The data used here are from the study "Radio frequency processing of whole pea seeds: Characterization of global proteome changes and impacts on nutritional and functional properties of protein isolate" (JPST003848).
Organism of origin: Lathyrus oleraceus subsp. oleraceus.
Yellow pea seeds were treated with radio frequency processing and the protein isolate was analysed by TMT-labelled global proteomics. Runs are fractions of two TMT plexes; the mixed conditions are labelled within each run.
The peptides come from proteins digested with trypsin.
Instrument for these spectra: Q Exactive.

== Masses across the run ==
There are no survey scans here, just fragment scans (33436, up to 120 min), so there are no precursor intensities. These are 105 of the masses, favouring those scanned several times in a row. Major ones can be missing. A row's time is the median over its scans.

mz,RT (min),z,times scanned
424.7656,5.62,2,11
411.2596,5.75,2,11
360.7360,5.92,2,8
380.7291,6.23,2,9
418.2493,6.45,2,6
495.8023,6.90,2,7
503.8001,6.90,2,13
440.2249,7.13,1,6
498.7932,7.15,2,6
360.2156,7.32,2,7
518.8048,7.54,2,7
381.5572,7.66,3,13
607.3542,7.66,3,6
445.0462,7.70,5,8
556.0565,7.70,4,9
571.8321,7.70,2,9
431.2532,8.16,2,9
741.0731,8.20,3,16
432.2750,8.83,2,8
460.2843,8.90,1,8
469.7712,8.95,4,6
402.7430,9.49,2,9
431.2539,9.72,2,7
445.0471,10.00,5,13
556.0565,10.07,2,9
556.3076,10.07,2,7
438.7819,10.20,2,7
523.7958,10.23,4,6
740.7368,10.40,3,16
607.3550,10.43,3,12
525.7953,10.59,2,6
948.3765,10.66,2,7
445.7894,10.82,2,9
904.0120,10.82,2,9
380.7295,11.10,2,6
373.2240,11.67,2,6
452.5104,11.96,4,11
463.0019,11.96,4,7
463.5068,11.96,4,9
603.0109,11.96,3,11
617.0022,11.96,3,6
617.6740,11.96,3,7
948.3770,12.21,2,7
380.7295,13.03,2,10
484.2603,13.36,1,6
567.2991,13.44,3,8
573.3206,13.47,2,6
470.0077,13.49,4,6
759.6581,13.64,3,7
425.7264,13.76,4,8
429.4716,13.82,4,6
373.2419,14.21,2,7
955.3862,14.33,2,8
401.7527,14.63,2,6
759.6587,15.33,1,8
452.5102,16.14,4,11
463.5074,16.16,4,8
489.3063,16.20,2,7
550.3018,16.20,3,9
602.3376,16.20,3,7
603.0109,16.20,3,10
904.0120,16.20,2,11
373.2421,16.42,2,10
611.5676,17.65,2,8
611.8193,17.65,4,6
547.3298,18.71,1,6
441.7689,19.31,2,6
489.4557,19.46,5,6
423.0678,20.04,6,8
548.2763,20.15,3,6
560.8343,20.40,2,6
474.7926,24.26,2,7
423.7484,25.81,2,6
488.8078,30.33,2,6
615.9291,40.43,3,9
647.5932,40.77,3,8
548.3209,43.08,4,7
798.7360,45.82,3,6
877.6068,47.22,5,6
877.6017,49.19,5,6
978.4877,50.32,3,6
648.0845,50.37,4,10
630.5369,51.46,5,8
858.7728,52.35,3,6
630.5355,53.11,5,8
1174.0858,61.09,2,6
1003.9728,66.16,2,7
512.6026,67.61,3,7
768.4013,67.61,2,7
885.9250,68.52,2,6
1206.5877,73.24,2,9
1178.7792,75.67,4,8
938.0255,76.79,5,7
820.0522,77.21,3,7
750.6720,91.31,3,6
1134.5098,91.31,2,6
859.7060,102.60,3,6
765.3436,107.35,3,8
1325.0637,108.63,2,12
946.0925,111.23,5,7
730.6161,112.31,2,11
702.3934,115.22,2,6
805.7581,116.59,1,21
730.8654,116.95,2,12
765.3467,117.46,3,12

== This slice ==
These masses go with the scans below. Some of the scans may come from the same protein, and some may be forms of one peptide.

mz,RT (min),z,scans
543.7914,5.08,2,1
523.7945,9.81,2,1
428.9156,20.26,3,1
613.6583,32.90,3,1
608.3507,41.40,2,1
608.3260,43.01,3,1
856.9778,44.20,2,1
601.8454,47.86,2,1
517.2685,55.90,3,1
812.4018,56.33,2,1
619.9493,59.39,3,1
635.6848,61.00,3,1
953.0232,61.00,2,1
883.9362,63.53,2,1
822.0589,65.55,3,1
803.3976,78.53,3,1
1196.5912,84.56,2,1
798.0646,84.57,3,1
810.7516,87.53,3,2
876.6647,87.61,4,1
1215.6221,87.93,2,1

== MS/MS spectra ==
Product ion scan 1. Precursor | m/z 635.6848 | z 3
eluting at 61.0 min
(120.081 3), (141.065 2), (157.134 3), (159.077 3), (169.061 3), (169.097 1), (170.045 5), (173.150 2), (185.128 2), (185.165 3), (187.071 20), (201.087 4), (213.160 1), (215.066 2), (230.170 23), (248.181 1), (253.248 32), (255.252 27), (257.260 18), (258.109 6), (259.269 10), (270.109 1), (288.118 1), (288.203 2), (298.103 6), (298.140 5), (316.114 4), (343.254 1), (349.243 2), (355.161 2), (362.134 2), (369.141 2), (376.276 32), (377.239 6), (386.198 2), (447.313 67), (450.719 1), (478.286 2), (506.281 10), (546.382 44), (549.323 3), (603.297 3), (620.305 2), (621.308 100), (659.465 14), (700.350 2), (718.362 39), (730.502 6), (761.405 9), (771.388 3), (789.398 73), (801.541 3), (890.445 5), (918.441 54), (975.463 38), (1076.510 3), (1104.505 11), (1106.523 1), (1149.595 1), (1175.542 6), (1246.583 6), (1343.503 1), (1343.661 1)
Suggested sequence: (tmt)-FEDPAEGEAALVAK(tmt)
Confidence: 99%
Peaks accounted for: {"imm. F": 120.081, "internal-AL-CO": 157.134, "internal-EG-CO": 159.077, "internal-EG-H2O": 169.061, "internal-PA": 169.097, "internal-AL": 185.128, "internal-LV-CO": 185.165, "internal-EG": 187.071, "internal-AE": 201.087, "internal-LV": 213.160, "cleaved tag": 230.170, "internal-AEG": 258.109, "internal-EGE-H2O": 298.103, "internal-PAE": 298.140, "internal-EGE": 316.114, "a1": 349.243, "internal-PAEG": 355.161, "y1": 376.276, "b1": 377.239, "y2": 447.313, "a2": 478.286, "b2": 506.281, "y3": 546.382, "b3-H2O": 603.297, "b3": 621.308, "y4": 659.465, "b4-H2O": 700.350, "b4": 718.362, "y5": 730.502, "a5": 761.405, "b5-H2O": 771.388, "b5": 789.398, "y6": 801.541, "a6": 890.445, "b6": 918.441, "b7": 975.463, "a8": 1076.510, "b8": 1104.505, "b9": 1175.542, "b10": 1246.583}

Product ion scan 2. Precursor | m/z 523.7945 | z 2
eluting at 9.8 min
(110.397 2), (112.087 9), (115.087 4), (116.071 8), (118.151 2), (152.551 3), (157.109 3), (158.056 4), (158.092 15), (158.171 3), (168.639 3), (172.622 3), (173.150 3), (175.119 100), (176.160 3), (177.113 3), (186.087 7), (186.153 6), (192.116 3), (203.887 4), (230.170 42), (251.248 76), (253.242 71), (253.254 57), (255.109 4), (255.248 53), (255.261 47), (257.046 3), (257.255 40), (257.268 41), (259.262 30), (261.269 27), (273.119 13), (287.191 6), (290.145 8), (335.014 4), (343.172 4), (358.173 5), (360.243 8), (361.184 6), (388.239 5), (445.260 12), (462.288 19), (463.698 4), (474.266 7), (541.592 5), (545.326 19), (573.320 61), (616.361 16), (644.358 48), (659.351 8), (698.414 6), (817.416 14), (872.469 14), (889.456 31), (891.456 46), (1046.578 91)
Suggested sequence: (tmt)-GTGQAIDR
Confidence: 99%
Peaks accounted for: {"imm. R-NH3": 112.087, "y1-H2O": 157.109, "y1-NH3": 158.092, "y1": 175.119, "cleaved tag": 230.170, "y2-NH3": 273.119, "b1": 287.191, "y2": 290.145, "internal-TGQA": 358.173, "a2": 360.243, "b2": 388.239, "b3": 445.260, "y4": 474.266, "a4": 545.326, "b4": 573.320, "a5": 616.361, "b5": 644.358, "y6": 659.351, "b7": 872.469, "precursor": 1046.578}

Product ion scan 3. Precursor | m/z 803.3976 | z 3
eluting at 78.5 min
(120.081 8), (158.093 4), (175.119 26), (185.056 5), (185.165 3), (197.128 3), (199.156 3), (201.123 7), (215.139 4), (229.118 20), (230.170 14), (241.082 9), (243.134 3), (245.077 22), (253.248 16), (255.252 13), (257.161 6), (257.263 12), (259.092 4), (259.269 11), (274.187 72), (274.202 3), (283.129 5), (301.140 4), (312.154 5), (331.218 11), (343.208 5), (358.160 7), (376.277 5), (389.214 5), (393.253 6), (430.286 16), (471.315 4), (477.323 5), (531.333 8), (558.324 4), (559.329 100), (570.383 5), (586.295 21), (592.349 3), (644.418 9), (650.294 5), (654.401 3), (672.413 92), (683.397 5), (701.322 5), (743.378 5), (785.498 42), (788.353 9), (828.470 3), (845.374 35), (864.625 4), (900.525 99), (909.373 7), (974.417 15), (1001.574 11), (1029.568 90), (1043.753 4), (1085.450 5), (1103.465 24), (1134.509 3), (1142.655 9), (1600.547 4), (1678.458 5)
Suggested sequence: (tmt)-TVEILDELVEEGSDNM(ox)DVR
Confidence: 99%
Peaks accounted for: {"y1-NH3": 158.093, "y1": 175.119, "internal-VE-CO": 201.123, "internal-EI-CO": 215.139, "internal-VE": 229.118, "cleaved tag": 230.170, "internal-EE-H2O": 241.082, "internal-EI": 243.134, "internal-DE": 245.077, "y2-NH3": 257.161, "internal-EE": 259.092, "y2": 274.187, "b1": 331.218, "internal-LDE": 358.160, "y3": 389.214, "b2": 430.286, "a3": 531.333, "b3": 559.329, "y5-CH4SO": 586.295, "a4": 644.418, "y5": 650.294, "b4-H2O": 654.401, "b4": 672.413, "y6-CH4SO": 701.322, "b5": 785.498, "y7-CH4SO": 788.353, "y8-CH4SO": 845.374, "b6": 900.525, "y8": 909.373, "y9-CH4SO": 974.417, "a7": 1001.574, "b7": 1029.568, "y10-CH4SO": 1103.465, "b8": 1142.655}

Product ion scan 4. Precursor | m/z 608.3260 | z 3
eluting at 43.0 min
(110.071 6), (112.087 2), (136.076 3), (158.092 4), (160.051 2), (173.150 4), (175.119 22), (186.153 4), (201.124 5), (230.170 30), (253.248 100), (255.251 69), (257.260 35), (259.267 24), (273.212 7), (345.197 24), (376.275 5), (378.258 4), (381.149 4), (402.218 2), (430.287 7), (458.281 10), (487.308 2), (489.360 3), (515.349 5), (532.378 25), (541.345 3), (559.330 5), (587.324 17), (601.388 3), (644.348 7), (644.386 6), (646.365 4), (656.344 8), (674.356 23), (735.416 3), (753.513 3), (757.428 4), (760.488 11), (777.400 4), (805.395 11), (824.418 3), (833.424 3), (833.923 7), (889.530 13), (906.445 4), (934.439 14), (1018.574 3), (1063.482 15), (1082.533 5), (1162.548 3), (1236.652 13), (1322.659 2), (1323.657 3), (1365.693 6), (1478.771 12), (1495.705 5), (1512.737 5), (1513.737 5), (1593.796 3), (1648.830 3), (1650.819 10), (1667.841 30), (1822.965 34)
Suggested sequence: (tmt)-DIESMEEVEK(tmt)R
Confidence: 99%
Peaks accounted for: {"imm. R-NH3": 112.087, "y1-NH3": 158.092, "y1": 175.119, "cleaved tag": 230.170, "b1": 345.197, "a2": 430.287, "b2": 458.281, "y2-NH3": 515.349, "y2": 532.378, "a3": 559.330, "b3": 587.324, "y3-NH3": 644.386, "a4": 646.365, "b4-H2O": 656.344, "b4": 674.356, "y4": 760.488, "a5": 777.400, "b5": 805.395, "y5": 889.530, "a6": 906.445, "b6": 934.439, "y6": 1018.574, "b7": 1063.482, "b8": 1162.548, "y8": 1236.652, "y9": 1365.693, "y10": 1478.771, "precursor": 1822.965}

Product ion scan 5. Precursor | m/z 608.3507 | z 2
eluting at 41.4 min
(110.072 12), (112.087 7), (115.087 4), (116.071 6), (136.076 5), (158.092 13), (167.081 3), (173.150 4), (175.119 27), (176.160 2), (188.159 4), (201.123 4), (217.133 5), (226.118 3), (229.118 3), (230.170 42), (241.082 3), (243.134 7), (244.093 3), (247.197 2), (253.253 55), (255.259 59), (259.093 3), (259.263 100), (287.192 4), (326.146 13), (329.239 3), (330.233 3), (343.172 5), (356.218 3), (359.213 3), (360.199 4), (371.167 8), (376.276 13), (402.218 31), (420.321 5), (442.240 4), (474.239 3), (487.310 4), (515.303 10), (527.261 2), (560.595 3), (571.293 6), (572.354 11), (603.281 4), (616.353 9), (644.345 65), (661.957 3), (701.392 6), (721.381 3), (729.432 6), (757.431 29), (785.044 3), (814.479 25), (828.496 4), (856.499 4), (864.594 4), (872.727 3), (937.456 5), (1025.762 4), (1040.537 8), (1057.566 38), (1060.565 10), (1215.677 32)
Suggested sequence: (tmt)-GDLELVGQR
Confidence: 75%
Close rivals: something unlisted (prob. 25%)
Peaks accounted for: {"imm. R-NH3": 112.087, "y1-NH3": 158.092, "y1": 175.119, "cleaved tag": 230.170, "b1": 287.192, "y3-NH3": 343.172, "internal-LEL": 356.218, "y3": 360.199, "b2": 402.218, "y4-NH3": 442.240, "a3": 487.310, "b3": 515.303, "y5": 572.354, "a4": 616.353, "b4": 644.345, "y6": 701.392, "a5": 729.432, "b5": 757.431, "y7": 814.479, "b6": 856.499}

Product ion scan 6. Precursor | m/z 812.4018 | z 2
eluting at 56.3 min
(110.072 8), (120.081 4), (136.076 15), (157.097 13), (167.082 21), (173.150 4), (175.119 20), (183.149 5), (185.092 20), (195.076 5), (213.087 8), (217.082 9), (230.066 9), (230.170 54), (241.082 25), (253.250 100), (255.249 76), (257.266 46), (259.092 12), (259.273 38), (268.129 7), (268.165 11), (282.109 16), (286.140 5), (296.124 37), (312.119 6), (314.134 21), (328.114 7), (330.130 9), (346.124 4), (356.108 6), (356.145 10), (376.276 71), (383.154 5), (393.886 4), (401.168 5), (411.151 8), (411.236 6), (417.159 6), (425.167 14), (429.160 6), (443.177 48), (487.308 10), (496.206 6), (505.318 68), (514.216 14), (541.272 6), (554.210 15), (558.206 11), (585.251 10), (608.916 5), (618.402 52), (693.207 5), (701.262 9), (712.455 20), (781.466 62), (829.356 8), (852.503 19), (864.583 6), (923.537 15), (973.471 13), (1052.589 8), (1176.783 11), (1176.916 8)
Suggested sequence: (ac)-TDPSEEAAYIEK(tmt)
Confidence: 99%
Peaks accounted for: {"imm. Y": 136.076, "cleaved tag": 230.170, "b2-H2O": 241.082, "b2": 259.092, "internal-PSE-H2O": 296.124, "internal-EEA-H2O": 312.119, "internal-PSE": 314.134, "internal-SEE-H2O": 328.114, "internal-EEA": 330.130, "internal-SEE": 346.124, "b3": 356.145, "y1": 376.276, "internal-EEAA": 401.168, "internal-SEEA": 417.159, "b4-H2O": 425.167, "internal-DPSE": 429.160, "b4": 443.177, "y2-H2O": 487.308, "y2": 505.318, "internal-PSEEA": 514.216, "b5-H2O": 554.210, "internal-PSEEAA": 585.251, "y3": 618.402, "b6": 701.262, "y4": 781.466, "y5": 852.503, "y6": 923.537, "y7": 1052.589}

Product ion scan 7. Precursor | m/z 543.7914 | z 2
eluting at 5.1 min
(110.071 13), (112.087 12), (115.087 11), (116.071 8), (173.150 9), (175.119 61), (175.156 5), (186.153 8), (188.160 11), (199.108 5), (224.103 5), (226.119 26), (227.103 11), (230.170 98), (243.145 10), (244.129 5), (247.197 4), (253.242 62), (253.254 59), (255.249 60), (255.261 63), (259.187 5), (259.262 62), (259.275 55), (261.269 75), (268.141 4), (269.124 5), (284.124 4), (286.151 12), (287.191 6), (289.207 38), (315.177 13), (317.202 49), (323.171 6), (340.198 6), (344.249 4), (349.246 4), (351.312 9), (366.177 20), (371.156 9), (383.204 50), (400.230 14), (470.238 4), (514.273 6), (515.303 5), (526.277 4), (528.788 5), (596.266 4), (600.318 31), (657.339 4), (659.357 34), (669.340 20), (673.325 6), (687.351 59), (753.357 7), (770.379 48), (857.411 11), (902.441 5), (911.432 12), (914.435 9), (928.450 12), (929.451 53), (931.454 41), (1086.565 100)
Suggested sequence: (tmt)-SPEGSPQR
Confidence: 75%
Close rivals: something unlisted (prob. 25%)
Peaks accounted for: {"imm. R-NH3": 112.087, "y1": 175.119, "cleaved tag": 230.170, "internal-PEG": 284.124, "y2-NH3": 286.151, "a1": 289.207, "b1": 317.202, "internal-PEGS": 371.156, "y3-NH3": 383.204, "y3": 400.230, "y4-NH3": 470.238, "a3": 515.303, "y5-H2O": 526.277, "internal-PEGSPQ": 596.266, "b4": 600.318, "a5": 659.357, "b5-H2O": 669.340, "y6": 673.325, "b5": 687.351, "y7-NH3": 753.357, "y7": 770.379}

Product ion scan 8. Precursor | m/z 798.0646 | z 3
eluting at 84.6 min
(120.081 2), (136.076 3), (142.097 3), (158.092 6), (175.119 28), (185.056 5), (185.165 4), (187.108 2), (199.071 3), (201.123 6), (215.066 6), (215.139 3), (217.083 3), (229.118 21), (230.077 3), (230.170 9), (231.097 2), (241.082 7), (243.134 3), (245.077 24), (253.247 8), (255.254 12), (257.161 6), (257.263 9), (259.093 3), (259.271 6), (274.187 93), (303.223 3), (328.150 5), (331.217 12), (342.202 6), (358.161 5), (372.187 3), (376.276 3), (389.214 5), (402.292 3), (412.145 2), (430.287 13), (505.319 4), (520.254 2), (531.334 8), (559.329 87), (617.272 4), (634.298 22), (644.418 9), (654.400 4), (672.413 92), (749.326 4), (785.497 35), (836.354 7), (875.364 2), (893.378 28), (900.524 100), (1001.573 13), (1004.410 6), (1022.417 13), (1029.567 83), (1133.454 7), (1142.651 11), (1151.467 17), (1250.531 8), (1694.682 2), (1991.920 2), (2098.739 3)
Against scan 3, the neutral mass is about 16.00 Da lighter. Recurring here: that scan's b4, b5, b6, b7, b8, y1, y2 and y3. Moved by the same mass: scan 3's y5 to 634.298, y8 to 893.378.
Suggested sequence: (tmt)-TVEILDELVEEGSDNMDVR
Confidence: 99%
Peaks accounted for: {"y1-NH3": 158.092, "y1": 175.119, "internal-VE-CO": 201.123, "internal-EI-CO": 215.139, "internal-DE-CO": 217.083, "internal-VE": 229.118, "internal-DN": 230.077, "cleaved tag": 230.170, "internal-EE-CO": 231.097, "internal-EE-H2O": 241.082, "internal-EI": 243.134, "internal-DE": 245.077, "y2-NH3": 257.161, "internal-EE": 259.093, "y2": 274.187, "a1": 303.223, "b1": 331.217, "internal-VEI": 342.202, "internal-LDE": 358.161, "y3-NH3": 372.187, "y3": 389.214, "a2": 402.292, "b2": 430.287, "y4": 520.254, "a3": 531.334, "b3": 559.329, "y5-NH3": 617.272, "y5": 634.298, "a4": 644.418, "b4-H2O": 654.400, "b4": 672.413, "y6": 749.326, "b5": 785.497, "y7": 836.354, "y8-H2O": 875.364, "y8": 893.378, "b6": 900.524, "a7": 1001.573, "y9-H2O": 1004.410, "y9": 1022.417, "b7": 1029.567, "y10-H2O": 1133.454, "b8": 1142.651, "y10": 1151.467, "y11": 1250.531}

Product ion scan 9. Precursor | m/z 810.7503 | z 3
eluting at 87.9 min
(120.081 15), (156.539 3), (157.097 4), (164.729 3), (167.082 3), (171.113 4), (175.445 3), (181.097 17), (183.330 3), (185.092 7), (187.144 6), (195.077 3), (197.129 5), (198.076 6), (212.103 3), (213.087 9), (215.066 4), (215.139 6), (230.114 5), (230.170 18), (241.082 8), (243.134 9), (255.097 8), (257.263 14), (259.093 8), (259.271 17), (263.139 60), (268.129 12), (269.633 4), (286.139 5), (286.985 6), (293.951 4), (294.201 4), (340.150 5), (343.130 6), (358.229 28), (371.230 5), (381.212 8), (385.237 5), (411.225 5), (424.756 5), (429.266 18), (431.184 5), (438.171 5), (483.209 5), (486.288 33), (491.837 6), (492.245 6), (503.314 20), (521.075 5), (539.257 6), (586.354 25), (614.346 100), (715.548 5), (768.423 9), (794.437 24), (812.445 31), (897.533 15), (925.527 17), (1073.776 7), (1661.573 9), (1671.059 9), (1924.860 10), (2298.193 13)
Suggested sequence: (tmt)-QAGQPTIPSTIEEELETNPF
Confidence: 90%
Peaks accounted for: {"imm. F": 120.081, "internal-PS-CO": 157.097, "internal-PS-H2O": 167.082, "internal-PS": 185.092, "internal-TI-CO": 187.144, "internal-TI-H2O": 197.129, "internal-NP": 212.103, "internal-TI": 215.139, "cleaved tag": 230.170, "internal-EE-H2O": 241.082, "internal-IE": 243.134, "internal-EE": 259.093, "y2": 263.139, "internal-PST-H2O": 268.129, "internal-PST": 286.139, "b1": 358.229, "b2": 429.266, "b3": 486.288, "a4": 586.354, "b4": 614.346, "b6-H2O": 794.437, "b6": 812.445, "a7": 897.533, "b7": 925.527}

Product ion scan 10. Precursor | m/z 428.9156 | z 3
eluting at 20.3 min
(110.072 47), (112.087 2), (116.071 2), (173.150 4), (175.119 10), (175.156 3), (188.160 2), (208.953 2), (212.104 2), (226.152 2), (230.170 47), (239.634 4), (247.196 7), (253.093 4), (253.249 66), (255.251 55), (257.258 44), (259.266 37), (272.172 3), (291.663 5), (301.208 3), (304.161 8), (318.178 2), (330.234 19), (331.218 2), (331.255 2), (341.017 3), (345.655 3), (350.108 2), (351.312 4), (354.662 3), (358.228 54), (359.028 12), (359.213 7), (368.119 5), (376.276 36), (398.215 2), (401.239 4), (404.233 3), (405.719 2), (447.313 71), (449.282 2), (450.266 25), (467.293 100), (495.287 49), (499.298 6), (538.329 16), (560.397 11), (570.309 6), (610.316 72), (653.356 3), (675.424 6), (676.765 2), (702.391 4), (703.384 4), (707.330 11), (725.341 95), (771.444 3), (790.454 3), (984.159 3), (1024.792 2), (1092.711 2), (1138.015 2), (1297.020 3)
Suggested sequence: (tmt)-QHDDIAK(tmt)
Confidence: 99%
Peaks accounted for: {"imm. H": 110.072, "cleaved tag": 230.170, "b2-NH3²⁺": 239.634, "internal-HD": 253.093, "a1": 330.234, "b4-NH3²⁺": 354.662, "b1": 358.228, "internal-HDD": 368.119, "y1": 376.276, "y2": 447.313, "a2": 467.293, "b2": 495.287, "y3": 560.397, "b3": 610.316, "y4": 675.424, "b4-H2O": 707.330, "b4": 725.341, "y5": 790.454}

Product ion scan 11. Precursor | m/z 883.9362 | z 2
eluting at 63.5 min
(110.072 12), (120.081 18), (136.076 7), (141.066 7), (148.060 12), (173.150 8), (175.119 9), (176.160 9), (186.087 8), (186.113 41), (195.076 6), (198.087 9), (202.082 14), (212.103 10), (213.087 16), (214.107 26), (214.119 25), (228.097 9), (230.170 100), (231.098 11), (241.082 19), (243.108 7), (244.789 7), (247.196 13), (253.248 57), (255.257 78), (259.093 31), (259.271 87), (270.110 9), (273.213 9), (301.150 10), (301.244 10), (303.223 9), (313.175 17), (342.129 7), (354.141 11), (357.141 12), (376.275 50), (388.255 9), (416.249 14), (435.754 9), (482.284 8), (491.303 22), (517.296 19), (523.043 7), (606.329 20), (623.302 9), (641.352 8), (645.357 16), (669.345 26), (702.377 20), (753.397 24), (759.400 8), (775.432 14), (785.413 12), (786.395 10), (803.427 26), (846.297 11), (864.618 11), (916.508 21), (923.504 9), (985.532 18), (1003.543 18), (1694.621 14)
Suggested sequence: (tmt)-WTQGTLSISGTEEE
Confidence: 99%
Peaks accounted for: {"y1": 148.060, "cleaved tag": 230.170, "y2-H2O": 259.093, "a1": 388.255, "b1": 416.249, "b2": 517.296, "b3": 645.357, "b4": 702.377, "a5": 775.432, "b5-H2O": 785.413, "b5-NH3": 786.395, "b5": 803.427, "b6": 916.508, "b7-H2O": 985.532, "b7": 1003.543}

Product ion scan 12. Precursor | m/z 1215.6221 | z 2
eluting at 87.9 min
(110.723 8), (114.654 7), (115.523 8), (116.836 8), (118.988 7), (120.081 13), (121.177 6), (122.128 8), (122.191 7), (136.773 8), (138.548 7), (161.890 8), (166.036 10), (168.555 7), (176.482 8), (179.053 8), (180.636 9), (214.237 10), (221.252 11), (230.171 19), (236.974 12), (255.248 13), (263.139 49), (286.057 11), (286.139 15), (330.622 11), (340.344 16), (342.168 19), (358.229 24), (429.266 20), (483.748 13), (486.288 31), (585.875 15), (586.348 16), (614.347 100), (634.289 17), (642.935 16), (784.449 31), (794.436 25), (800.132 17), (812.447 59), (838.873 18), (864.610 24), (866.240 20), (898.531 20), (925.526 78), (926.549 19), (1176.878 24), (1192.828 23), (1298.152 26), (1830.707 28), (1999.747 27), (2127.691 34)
The same neutral mass as scan 9, at another charge and at about the same time. The peaks in common include that scan's b1, b2, b3, b4, b6, b7 and y2.
Suggested sequence: (tmt)-QAGQPTIPSTIEEELETNPF
Confidence: 85%
Close rivals: something unlisted (prob. 15%)
Peaks accounted for: {"imm. F": 120.081, "cleaved tag": 230.171, "y2": 263.139, "internal-PST": 286.139, "b1": 358.229, "b2": 429.266, "b3": 486.288, "a4": 586.348, "b4": 614.347, "a6": 784.449, "b6-H2O": 794.436, "b6": 812.447, "b7": 925.526}

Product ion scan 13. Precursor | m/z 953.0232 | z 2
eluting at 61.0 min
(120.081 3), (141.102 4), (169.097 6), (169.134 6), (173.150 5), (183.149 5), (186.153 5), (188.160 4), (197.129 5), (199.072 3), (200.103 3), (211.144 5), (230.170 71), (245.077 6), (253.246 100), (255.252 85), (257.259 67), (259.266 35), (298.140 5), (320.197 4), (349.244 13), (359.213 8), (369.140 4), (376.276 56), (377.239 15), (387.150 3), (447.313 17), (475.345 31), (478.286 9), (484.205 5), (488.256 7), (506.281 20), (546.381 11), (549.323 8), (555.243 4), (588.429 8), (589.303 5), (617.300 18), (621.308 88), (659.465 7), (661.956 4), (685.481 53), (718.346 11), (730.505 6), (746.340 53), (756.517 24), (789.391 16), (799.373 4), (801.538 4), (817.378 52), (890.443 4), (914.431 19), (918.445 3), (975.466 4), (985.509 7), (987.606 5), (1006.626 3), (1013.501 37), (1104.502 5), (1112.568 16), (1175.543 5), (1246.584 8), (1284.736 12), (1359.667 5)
The same neutral mass as scan 1, at another charge and at about the same time. The peaks in common include scan 1's b9, b10, y1, y2, y3, y4, y5 and y6.
Suggested sequence: (tmt)-FEDPAEGEAALVAK(tmt)
Confidence: 99%
Peaks accounted for: {"imm. F": 120.081, "cleaved tag": 230.170, "internal-PAE": 298.140, "a1": 349.244, "y1": 376.276, "b1": 377.239, "internal-AEGE": 387.150, "y2": 447.313, "a2": 478.286, "internal-PAEGE": 484.205, "b2": 506.281, "y3": 546.381, "internal-PAEGEA": 555.243, "b3": 621.308, "y4": 659.465, "y5": 730.505, "b5": 789.391, "y6": 801.538, "a6": 890.443, "b6": 918.445, "b7": 975.466, "y8": 987.606, "b8": 1104.502, "b9": 1175.543, "b10": 1246.584, "y11": 1284.736, "b11": 1359.667}

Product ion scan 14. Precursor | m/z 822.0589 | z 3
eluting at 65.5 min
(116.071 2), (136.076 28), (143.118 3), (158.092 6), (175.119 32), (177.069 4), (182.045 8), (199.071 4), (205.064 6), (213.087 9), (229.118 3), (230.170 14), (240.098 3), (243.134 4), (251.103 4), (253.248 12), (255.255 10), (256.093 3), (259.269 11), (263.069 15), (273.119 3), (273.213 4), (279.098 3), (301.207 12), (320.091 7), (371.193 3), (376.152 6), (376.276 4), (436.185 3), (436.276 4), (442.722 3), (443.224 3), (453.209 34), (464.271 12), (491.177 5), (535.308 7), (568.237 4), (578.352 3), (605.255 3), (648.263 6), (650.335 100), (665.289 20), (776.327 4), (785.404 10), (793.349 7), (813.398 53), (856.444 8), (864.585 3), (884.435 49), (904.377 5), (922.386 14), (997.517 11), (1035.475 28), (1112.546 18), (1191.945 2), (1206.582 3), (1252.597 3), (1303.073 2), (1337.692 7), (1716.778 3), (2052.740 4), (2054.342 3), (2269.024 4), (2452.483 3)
Suggested sequence: (tmt)-AYADYALDM(ox)GIIEQPDYDR
Confidence: 99%
Peaks accounted for: {"imm. Y": 136.076, "y1-NH3": 158.092, "y1": 175.119, "internal-M(ox)G-CO": 177.069, "internal-M(ox)G": 205.064, "internal-PD": 213.087, "internal-LD": 229.118, "cleaved tag": 230.170, "internal-IE": 243.134, "internal-DY-CO": 251.103, "internal-DM(ox)": 263.069, "y2-NH3": 273.119, "a1": 273.213, "internal-DY": 279.098, "b1": 301.207, "internal-DM(ox)G": 320.091, "internal-IEQ": 371.193, "internal-LDM(ox)": 376.152, "y3-NH3": 436.185, "a2": 436.276, "y3": 453.209, "b2": 464.271, "internal-PDYD": 491.177, "b3": 535.308, "y4": 568.237, "y5-NH3": 648.263, "b4": 650.335, "y5": 665.289, "y6-NH3": 776.327, "a5": 785.404, "y6": 793.349, "b5": 813.398, "a6": 856.444, "b6": 884.435, "y7-H2O": 904.377, "y7": 922.386, "b7": 997.517, "y8": 1035.475, "b8": 1112.546, "b10-CH4SO": 1252.597}

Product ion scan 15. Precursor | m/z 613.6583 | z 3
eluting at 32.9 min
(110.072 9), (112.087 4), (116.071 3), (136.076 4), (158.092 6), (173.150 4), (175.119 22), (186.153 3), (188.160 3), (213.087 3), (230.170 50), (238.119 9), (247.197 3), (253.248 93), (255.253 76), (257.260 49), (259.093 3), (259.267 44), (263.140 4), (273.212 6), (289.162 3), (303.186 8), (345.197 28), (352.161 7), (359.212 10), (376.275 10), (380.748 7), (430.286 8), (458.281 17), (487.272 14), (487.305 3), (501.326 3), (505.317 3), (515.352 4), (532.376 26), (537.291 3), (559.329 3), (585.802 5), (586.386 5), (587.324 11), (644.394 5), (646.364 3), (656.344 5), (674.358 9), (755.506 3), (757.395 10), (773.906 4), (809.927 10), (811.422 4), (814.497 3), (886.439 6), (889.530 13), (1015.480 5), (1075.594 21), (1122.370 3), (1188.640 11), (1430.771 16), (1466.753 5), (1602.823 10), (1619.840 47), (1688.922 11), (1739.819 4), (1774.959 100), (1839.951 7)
Compared with scan 4, this peptide measures about 16.00 Da heavier. Recurring here: scan 4's b1, b2, b3, b4, y1, y2 and y5.
Suggested sequence: (tmt)-DIESM(ox)EEVEK(tmt)R
Confidence: 99%
Peaks accounted for: {"imm. R-NH3": 112.087, "y1-NH3": 158.092, "y1": 175.119, "cleaved tag": 230.170, "b1": 345.197, "y4²⁺": 380.748, "a2": 430.286, "b2": 458.281, "y2-NH3": 515.352, "y2": 532.376, "a3": 559.329, "b3": 587.324, "y3-NH3": 644.394, "a4": 646.364, "b4-H2O": 656.344, "b4": 674.358, "b5-CH4SO": 757.395, "b6-CH4SO": 886.439, "y5": 889.530, "b7-CH4SO": 1015.480, "y8-CH4SO": 1188.640, "y10-CH4SO": 1430.771}

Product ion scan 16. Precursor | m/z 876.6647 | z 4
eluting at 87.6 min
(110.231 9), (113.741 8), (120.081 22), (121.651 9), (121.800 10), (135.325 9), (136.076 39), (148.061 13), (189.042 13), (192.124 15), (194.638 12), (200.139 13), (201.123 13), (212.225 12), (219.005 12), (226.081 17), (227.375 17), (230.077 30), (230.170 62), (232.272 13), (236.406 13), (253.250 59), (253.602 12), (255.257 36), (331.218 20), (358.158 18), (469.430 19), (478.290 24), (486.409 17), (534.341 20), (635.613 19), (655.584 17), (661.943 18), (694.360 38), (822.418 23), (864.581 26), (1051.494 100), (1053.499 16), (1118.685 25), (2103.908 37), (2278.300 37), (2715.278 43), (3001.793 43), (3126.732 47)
Suggested sequence: (tmt)-TFSEQNDIEEVIDNIEDAGEDDK(tmt)QYE
Confidence: 60%
Close rivals: something unlisted (prob. 40%)
Peaks accounted for: {"imm. F": 120.081, "imm. Y": 136.076, "y1": 148.061, "cleaved tag": 230.170, "b1": 331.218, "b2": 478.290, "b4": 694.360, "b5": 822.418, "b7": 1051.494}

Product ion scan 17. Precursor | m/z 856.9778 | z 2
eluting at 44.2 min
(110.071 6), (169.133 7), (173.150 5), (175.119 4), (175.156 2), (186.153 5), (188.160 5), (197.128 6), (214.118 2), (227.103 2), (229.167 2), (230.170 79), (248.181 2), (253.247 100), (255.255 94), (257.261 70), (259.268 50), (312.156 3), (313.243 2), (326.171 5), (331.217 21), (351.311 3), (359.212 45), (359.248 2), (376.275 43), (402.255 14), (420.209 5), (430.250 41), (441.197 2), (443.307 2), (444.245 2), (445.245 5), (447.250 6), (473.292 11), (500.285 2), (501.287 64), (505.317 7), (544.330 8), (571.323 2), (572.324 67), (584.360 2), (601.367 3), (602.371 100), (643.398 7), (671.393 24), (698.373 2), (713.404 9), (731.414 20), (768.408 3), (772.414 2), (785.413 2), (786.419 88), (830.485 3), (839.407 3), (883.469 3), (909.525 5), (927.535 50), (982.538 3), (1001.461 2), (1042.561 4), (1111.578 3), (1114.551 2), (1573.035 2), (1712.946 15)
Suggested sequence: (tmt)-EAAAVDPVEPEK(tmt)
Confidence: 99%
Peaks accounted for: {"internal-PV-CO": 169.133, "internal-PV": 197.128, "internal-AAA": 214.118, "internal-EP": 227.103, "cleaved tag": 230.170, "internal-VDP": 312.156, "internal-PVE": 326.171, "a1": 331.217, "b1": 359.212, "y1-NH3": 359.248, "y1": 376.275, "a2": 402.255, "b2": 430.250, "internal-DPVE": 441.197, "a3": 473.292, "b3": 501.287, "y2": 505.317, "a4": 544.330, "y8²⁺": 571.323, "b4": 572.324, "y3-H2O": 584.360, "y3": 602.371, "a5": 643.398, "b5": 671.393, "y4-H2O": 713.404, "y4": 731.414, "b6-H2O": 768.408, "b6": 786.419, "y5": 830.485, "b7": 883.469, "y6-H2O": 909.525, "y6": 927.535, "b8": 982.538, "y7": 1042.561, "b9": 1111.578, "precursor": 1712.946}

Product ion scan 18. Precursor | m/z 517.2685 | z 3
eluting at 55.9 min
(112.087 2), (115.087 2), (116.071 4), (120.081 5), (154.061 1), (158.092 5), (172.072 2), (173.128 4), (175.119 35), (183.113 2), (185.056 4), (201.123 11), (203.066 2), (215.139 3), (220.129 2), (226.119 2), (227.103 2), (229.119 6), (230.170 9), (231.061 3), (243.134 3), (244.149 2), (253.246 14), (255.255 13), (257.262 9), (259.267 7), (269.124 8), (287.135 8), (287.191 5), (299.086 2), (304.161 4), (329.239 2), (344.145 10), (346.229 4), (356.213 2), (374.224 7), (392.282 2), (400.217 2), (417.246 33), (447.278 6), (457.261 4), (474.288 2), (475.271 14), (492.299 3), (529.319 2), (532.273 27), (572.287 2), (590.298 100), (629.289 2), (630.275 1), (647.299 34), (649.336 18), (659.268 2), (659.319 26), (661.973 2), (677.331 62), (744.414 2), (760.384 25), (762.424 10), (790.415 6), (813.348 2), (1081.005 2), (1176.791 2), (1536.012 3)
Suggested sequence: (tmt)-GSTDSILDDIER
Confidence: 70%
Close rivals: (tmt)-GSTDSILDDLER (prob. 30%)
These differ only by I and L, which have the same mass.
Peaks accounted for, assuming the first: {"imm. R-NH3": 112.087, "y1-NH3": 158.092, "internal-SI-CO": 173.128, "y1": 175.119, "internal-SI-H2O": 183.113, "internal-DS-H2O": 185.056, "internal-SI": 201.123, "internal-DS": 203.066, "internal-IE-CO": 215.139, "internal-LD": 229.119, "cleaved tag": 230.170, "internal-DD": 231.061, "internal-IE": 243.134, "y2-NH3": 287.135, "b1": 287.191, "y2": 304.161, "internal-LDD": 344.145, "a2": 346.229, "b2-H2O": 356.213, "b2": 374.224, "y3-NH3": 400.217, "y3": 417.246, "a3": 447.278, "b3-H2O": 457.261, "b3": 475.271, "y4": 532.273, "b4-H2O": 572.287, "b4": 590.298, "y5-H2O": 629.289, "y5-NH3": 630.275, "y5": 647.299, "a5": 649.336, "b5-H2O": 659.319, "b5": 677.331, "y6": 760.384, "a6": 762.424, "b6": 790.415}

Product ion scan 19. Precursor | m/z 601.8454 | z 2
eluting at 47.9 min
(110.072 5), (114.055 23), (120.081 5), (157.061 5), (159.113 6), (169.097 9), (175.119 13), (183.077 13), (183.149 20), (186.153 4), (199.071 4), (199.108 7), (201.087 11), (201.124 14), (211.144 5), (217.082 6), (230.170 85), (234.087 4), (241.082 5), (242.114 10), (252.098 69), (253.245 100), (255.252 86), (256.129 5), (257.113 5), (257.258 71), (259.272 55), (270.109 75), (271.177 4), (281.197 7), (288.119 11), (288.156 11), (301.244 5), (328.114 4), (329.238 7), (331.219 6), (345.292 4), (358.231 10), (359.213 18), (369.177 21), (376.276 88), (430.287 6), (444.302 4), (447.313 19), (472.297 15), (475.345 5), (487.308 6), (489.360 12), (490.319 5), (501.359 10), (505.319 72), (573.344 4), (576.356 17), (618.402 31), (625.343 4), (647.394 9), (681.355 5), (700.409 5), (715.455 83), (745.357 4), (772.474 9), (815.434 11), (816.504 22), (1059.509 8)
Suggested sequence: (ac)-ASSVTPIEK(tmt)
Confidence: 99%
Peaks accounted for: {"b1": 114.055, "b2-H2O": 183.077, "b2": 201.087, "cleaved tag": 230.170, "b3-H2O": 270.109, "b3": 288.119, "internal-SVT": 288.156, "y4²⁺": 358.231, "b4-H2O": 369.177, "y1": 376.276, "y2-H2O": 487.308, "y2": 505.319, "y3": 618.402, "y4": 715.455, "y5": 816.504}

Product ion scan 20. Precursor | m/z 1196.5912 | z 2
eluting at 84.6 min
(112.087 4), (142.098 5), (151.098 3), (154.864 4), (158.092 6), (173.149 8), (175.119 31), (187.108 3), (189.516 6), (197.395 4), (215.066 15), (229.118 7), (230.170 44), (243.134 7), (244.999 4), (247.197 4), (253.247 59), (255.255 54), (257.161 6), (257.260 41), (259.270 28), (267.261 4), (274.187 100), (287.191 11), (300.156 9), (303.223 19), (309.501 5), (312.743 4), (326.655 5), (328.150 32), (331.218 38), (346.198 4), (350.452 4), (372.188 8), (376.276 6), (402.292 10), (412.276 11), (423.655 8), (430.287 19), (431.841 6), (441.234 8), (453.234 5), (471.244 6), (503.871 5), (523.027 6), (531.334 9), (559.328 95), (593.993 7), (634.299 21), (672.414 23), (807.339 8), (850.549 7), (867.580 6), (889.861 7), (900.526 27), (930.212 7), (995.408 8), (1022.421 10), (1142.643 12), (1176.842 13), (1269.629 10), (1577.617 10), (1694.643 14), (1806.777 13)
Same neutral mass as scan 8, in a different charge state and at about the same time. Recurring here: that scan's b3, b4, b6, b8, y1, y2, y5 and y9.
Suggested sequence: (tmt)-TVEILDELVEEGSDNMDVR
Confidence: 99%
Peaks accounted for: {"imm. R-NH3": 112.087, "y1-NH3": 158.092, "y1": 175.119, "internal-VE": 229.118, "cleaved tag": 230.170, "internal-EI": 243.134, "y2-NH3": 257.161, "y2": 274.187, "a1": 303.223, "b1": 331.218, "y3-NH3": 372.188, "a2": 402.292, "b2-H2O": 412.276, "b2": 430.287, "internal-EILD": 471.244, "a3": 531.334, "b3": 559.328, "y5": 634.299, "b4": 672.414, "b6": 900.526, "y9": 1022.421, "b8": 1142.643}

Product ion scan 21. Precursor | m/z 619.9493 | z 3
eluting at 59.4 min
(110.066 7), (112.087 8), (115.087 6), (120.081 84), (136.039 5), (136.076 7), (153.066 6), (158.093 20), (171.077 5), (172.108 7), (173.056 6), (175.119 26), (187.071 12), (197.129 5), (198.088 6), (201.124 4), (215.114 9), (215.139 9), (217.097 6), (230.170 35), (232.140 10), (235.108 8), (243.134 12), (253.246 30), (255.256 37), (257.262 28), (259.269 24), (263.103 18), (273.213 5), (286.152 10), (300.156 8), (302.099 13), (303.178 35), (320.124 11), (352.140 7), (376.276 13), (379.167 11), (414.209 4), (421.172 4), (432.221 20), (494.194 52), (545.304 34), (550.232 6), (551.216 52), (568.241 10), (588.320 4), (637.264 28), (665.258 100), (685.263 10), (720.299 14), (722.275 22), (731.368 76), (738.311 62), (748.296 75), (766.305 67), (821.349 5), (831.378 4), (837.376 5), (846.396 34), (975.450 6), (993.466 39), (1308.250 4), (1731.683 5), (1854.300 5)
Suggested sequence: no reliable match

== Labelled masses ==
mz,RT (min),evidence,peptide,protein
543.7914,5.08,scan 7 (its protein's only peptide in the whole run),(tmt)-SPEGSPQR (uncertain),"Arginine/serine-rich splicing factor (A0A9D5AXV7), if the peptide is right (rests on one peptide)"
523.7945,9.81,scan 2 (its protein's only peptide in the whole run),(tmt)-GTGQAIDR,Gamma carbonic anhydrase 2 (A0A9D4WJY9) (rests on one peptide)
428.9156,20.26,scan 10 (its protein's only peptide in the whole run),(tmt)-QHDDIAK(tmt),Uncharacterized protein (A0A9D4WMY0) (rests on one peptide)
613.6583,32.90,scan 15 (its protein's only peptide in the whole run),(tmt)-DIESM(ox)EEVEK(tmt)R,Endoplasmic reticulum transmembrane protein (A0A9D4YNS5) (rests on one peptide)
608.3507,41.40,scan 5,(tmt)-GDLELVGQR (uncertain),-
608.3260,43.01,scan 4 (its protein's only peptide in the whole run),(tmt)-DIESMEEVEK(tmt)R,Endoplasmic reticulum transmembrane protein (A0A9D4YNS5) (rests on one peptide)
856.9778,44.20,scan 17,(tmt)-EAAAVDPVEPEK(tmt),hydroxyacylglutathione hydrolase (A0A9D5B4P6)
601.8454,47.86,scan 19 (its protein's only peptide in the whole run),(ac)-ASSVTPIEK(tmt),Peptide-methionine (R)-S-oxide reductase (A0A9D5H0B9) (rests on one peptide)
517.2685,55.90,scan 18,(tmt)-GSTDSILDDIER (I or L uncertain),CCT-theta (A0A9D4W3Q5)
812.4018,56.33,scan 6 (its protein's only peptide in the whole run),(ac)-TDPSEEAAYIEK(tmt),Apoptosis inhibitor 5 (A0A9D4VMM3) (rests on one peptide)
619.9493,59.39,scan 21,unknown,-
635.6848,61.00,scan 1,(tmt)-FEDPAEGEAALVAK(tmt),V-type proton ATPase catalytic subunit A (A0A9D4VYX9)
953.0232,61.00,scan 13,(tmt)-FEDPAEGEAALVAK(tmt),V-type proton ATPase catalytic subunit A (A0A9D4VYX9)
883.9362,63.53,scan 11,(tmt)-WTQGTLSISGTEEE,Carboxypeptidase (A0A9D4WDI8)
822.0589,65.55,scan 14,(tmt)-AYADYALDM(ox)GIIEQPDYDR,Carboxypeptidase (A0A9D4WDI8)
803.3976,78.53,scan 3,(tmt)-TVEILDELVEEGSDNM(ox)DVR,CCT-theta (A0A9D4W3Q5)
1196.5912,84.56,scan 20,(tmt)-TVEILDELVEEGSDNMDVR,CCT-theta (A0A9D4W3Q5)
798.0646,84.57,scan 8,(tmt)-TVEILDELVEEGSDNMDVR,CCT-theta (A0A9D4W3Q5)
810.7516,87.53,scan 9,(tmt)-QAGQPTIPSTIEEELETNPF,hydroxyacylglutathione hydrolase (A0A9D5B4P6)
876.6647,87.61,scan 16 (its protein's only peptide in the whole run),(tmt)-TFSEQNDIEEVIDNIEDAGEDDK(tmt)QYE (uncertain),"Translocation protein SEC62 (A0A9D4WVU6), if the peptide is right (rests on one peptide)"
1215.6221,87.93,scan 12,(tmt)-QAGQPTIPSTIEEELETNPF,hydroxyacylglutathione hydrolase (A0A9D5B4P6)

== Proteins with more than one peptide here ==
- Scans 3, 8, 18 and 20: 2 peptides of CCT-theta (KIW84_061193, A0A9D4W3Q5). These scans cover residues 140-158 and 383-394 of its 547 residues.
- Scans 9, 12 and 17: 2 peptides of hydroxyacylglutathione hydrolase (KIW84_021973, A0A9D5B4P6). These scans cover residues 24-35 and 206-225 of its 258 residues.
- Scans 11 and 14: 2 peptides of Carboxypeptidase (KIW84_064906, A0A9D4WDI8). These scans cover residues 265-283 and 483-496 of its 502 residues.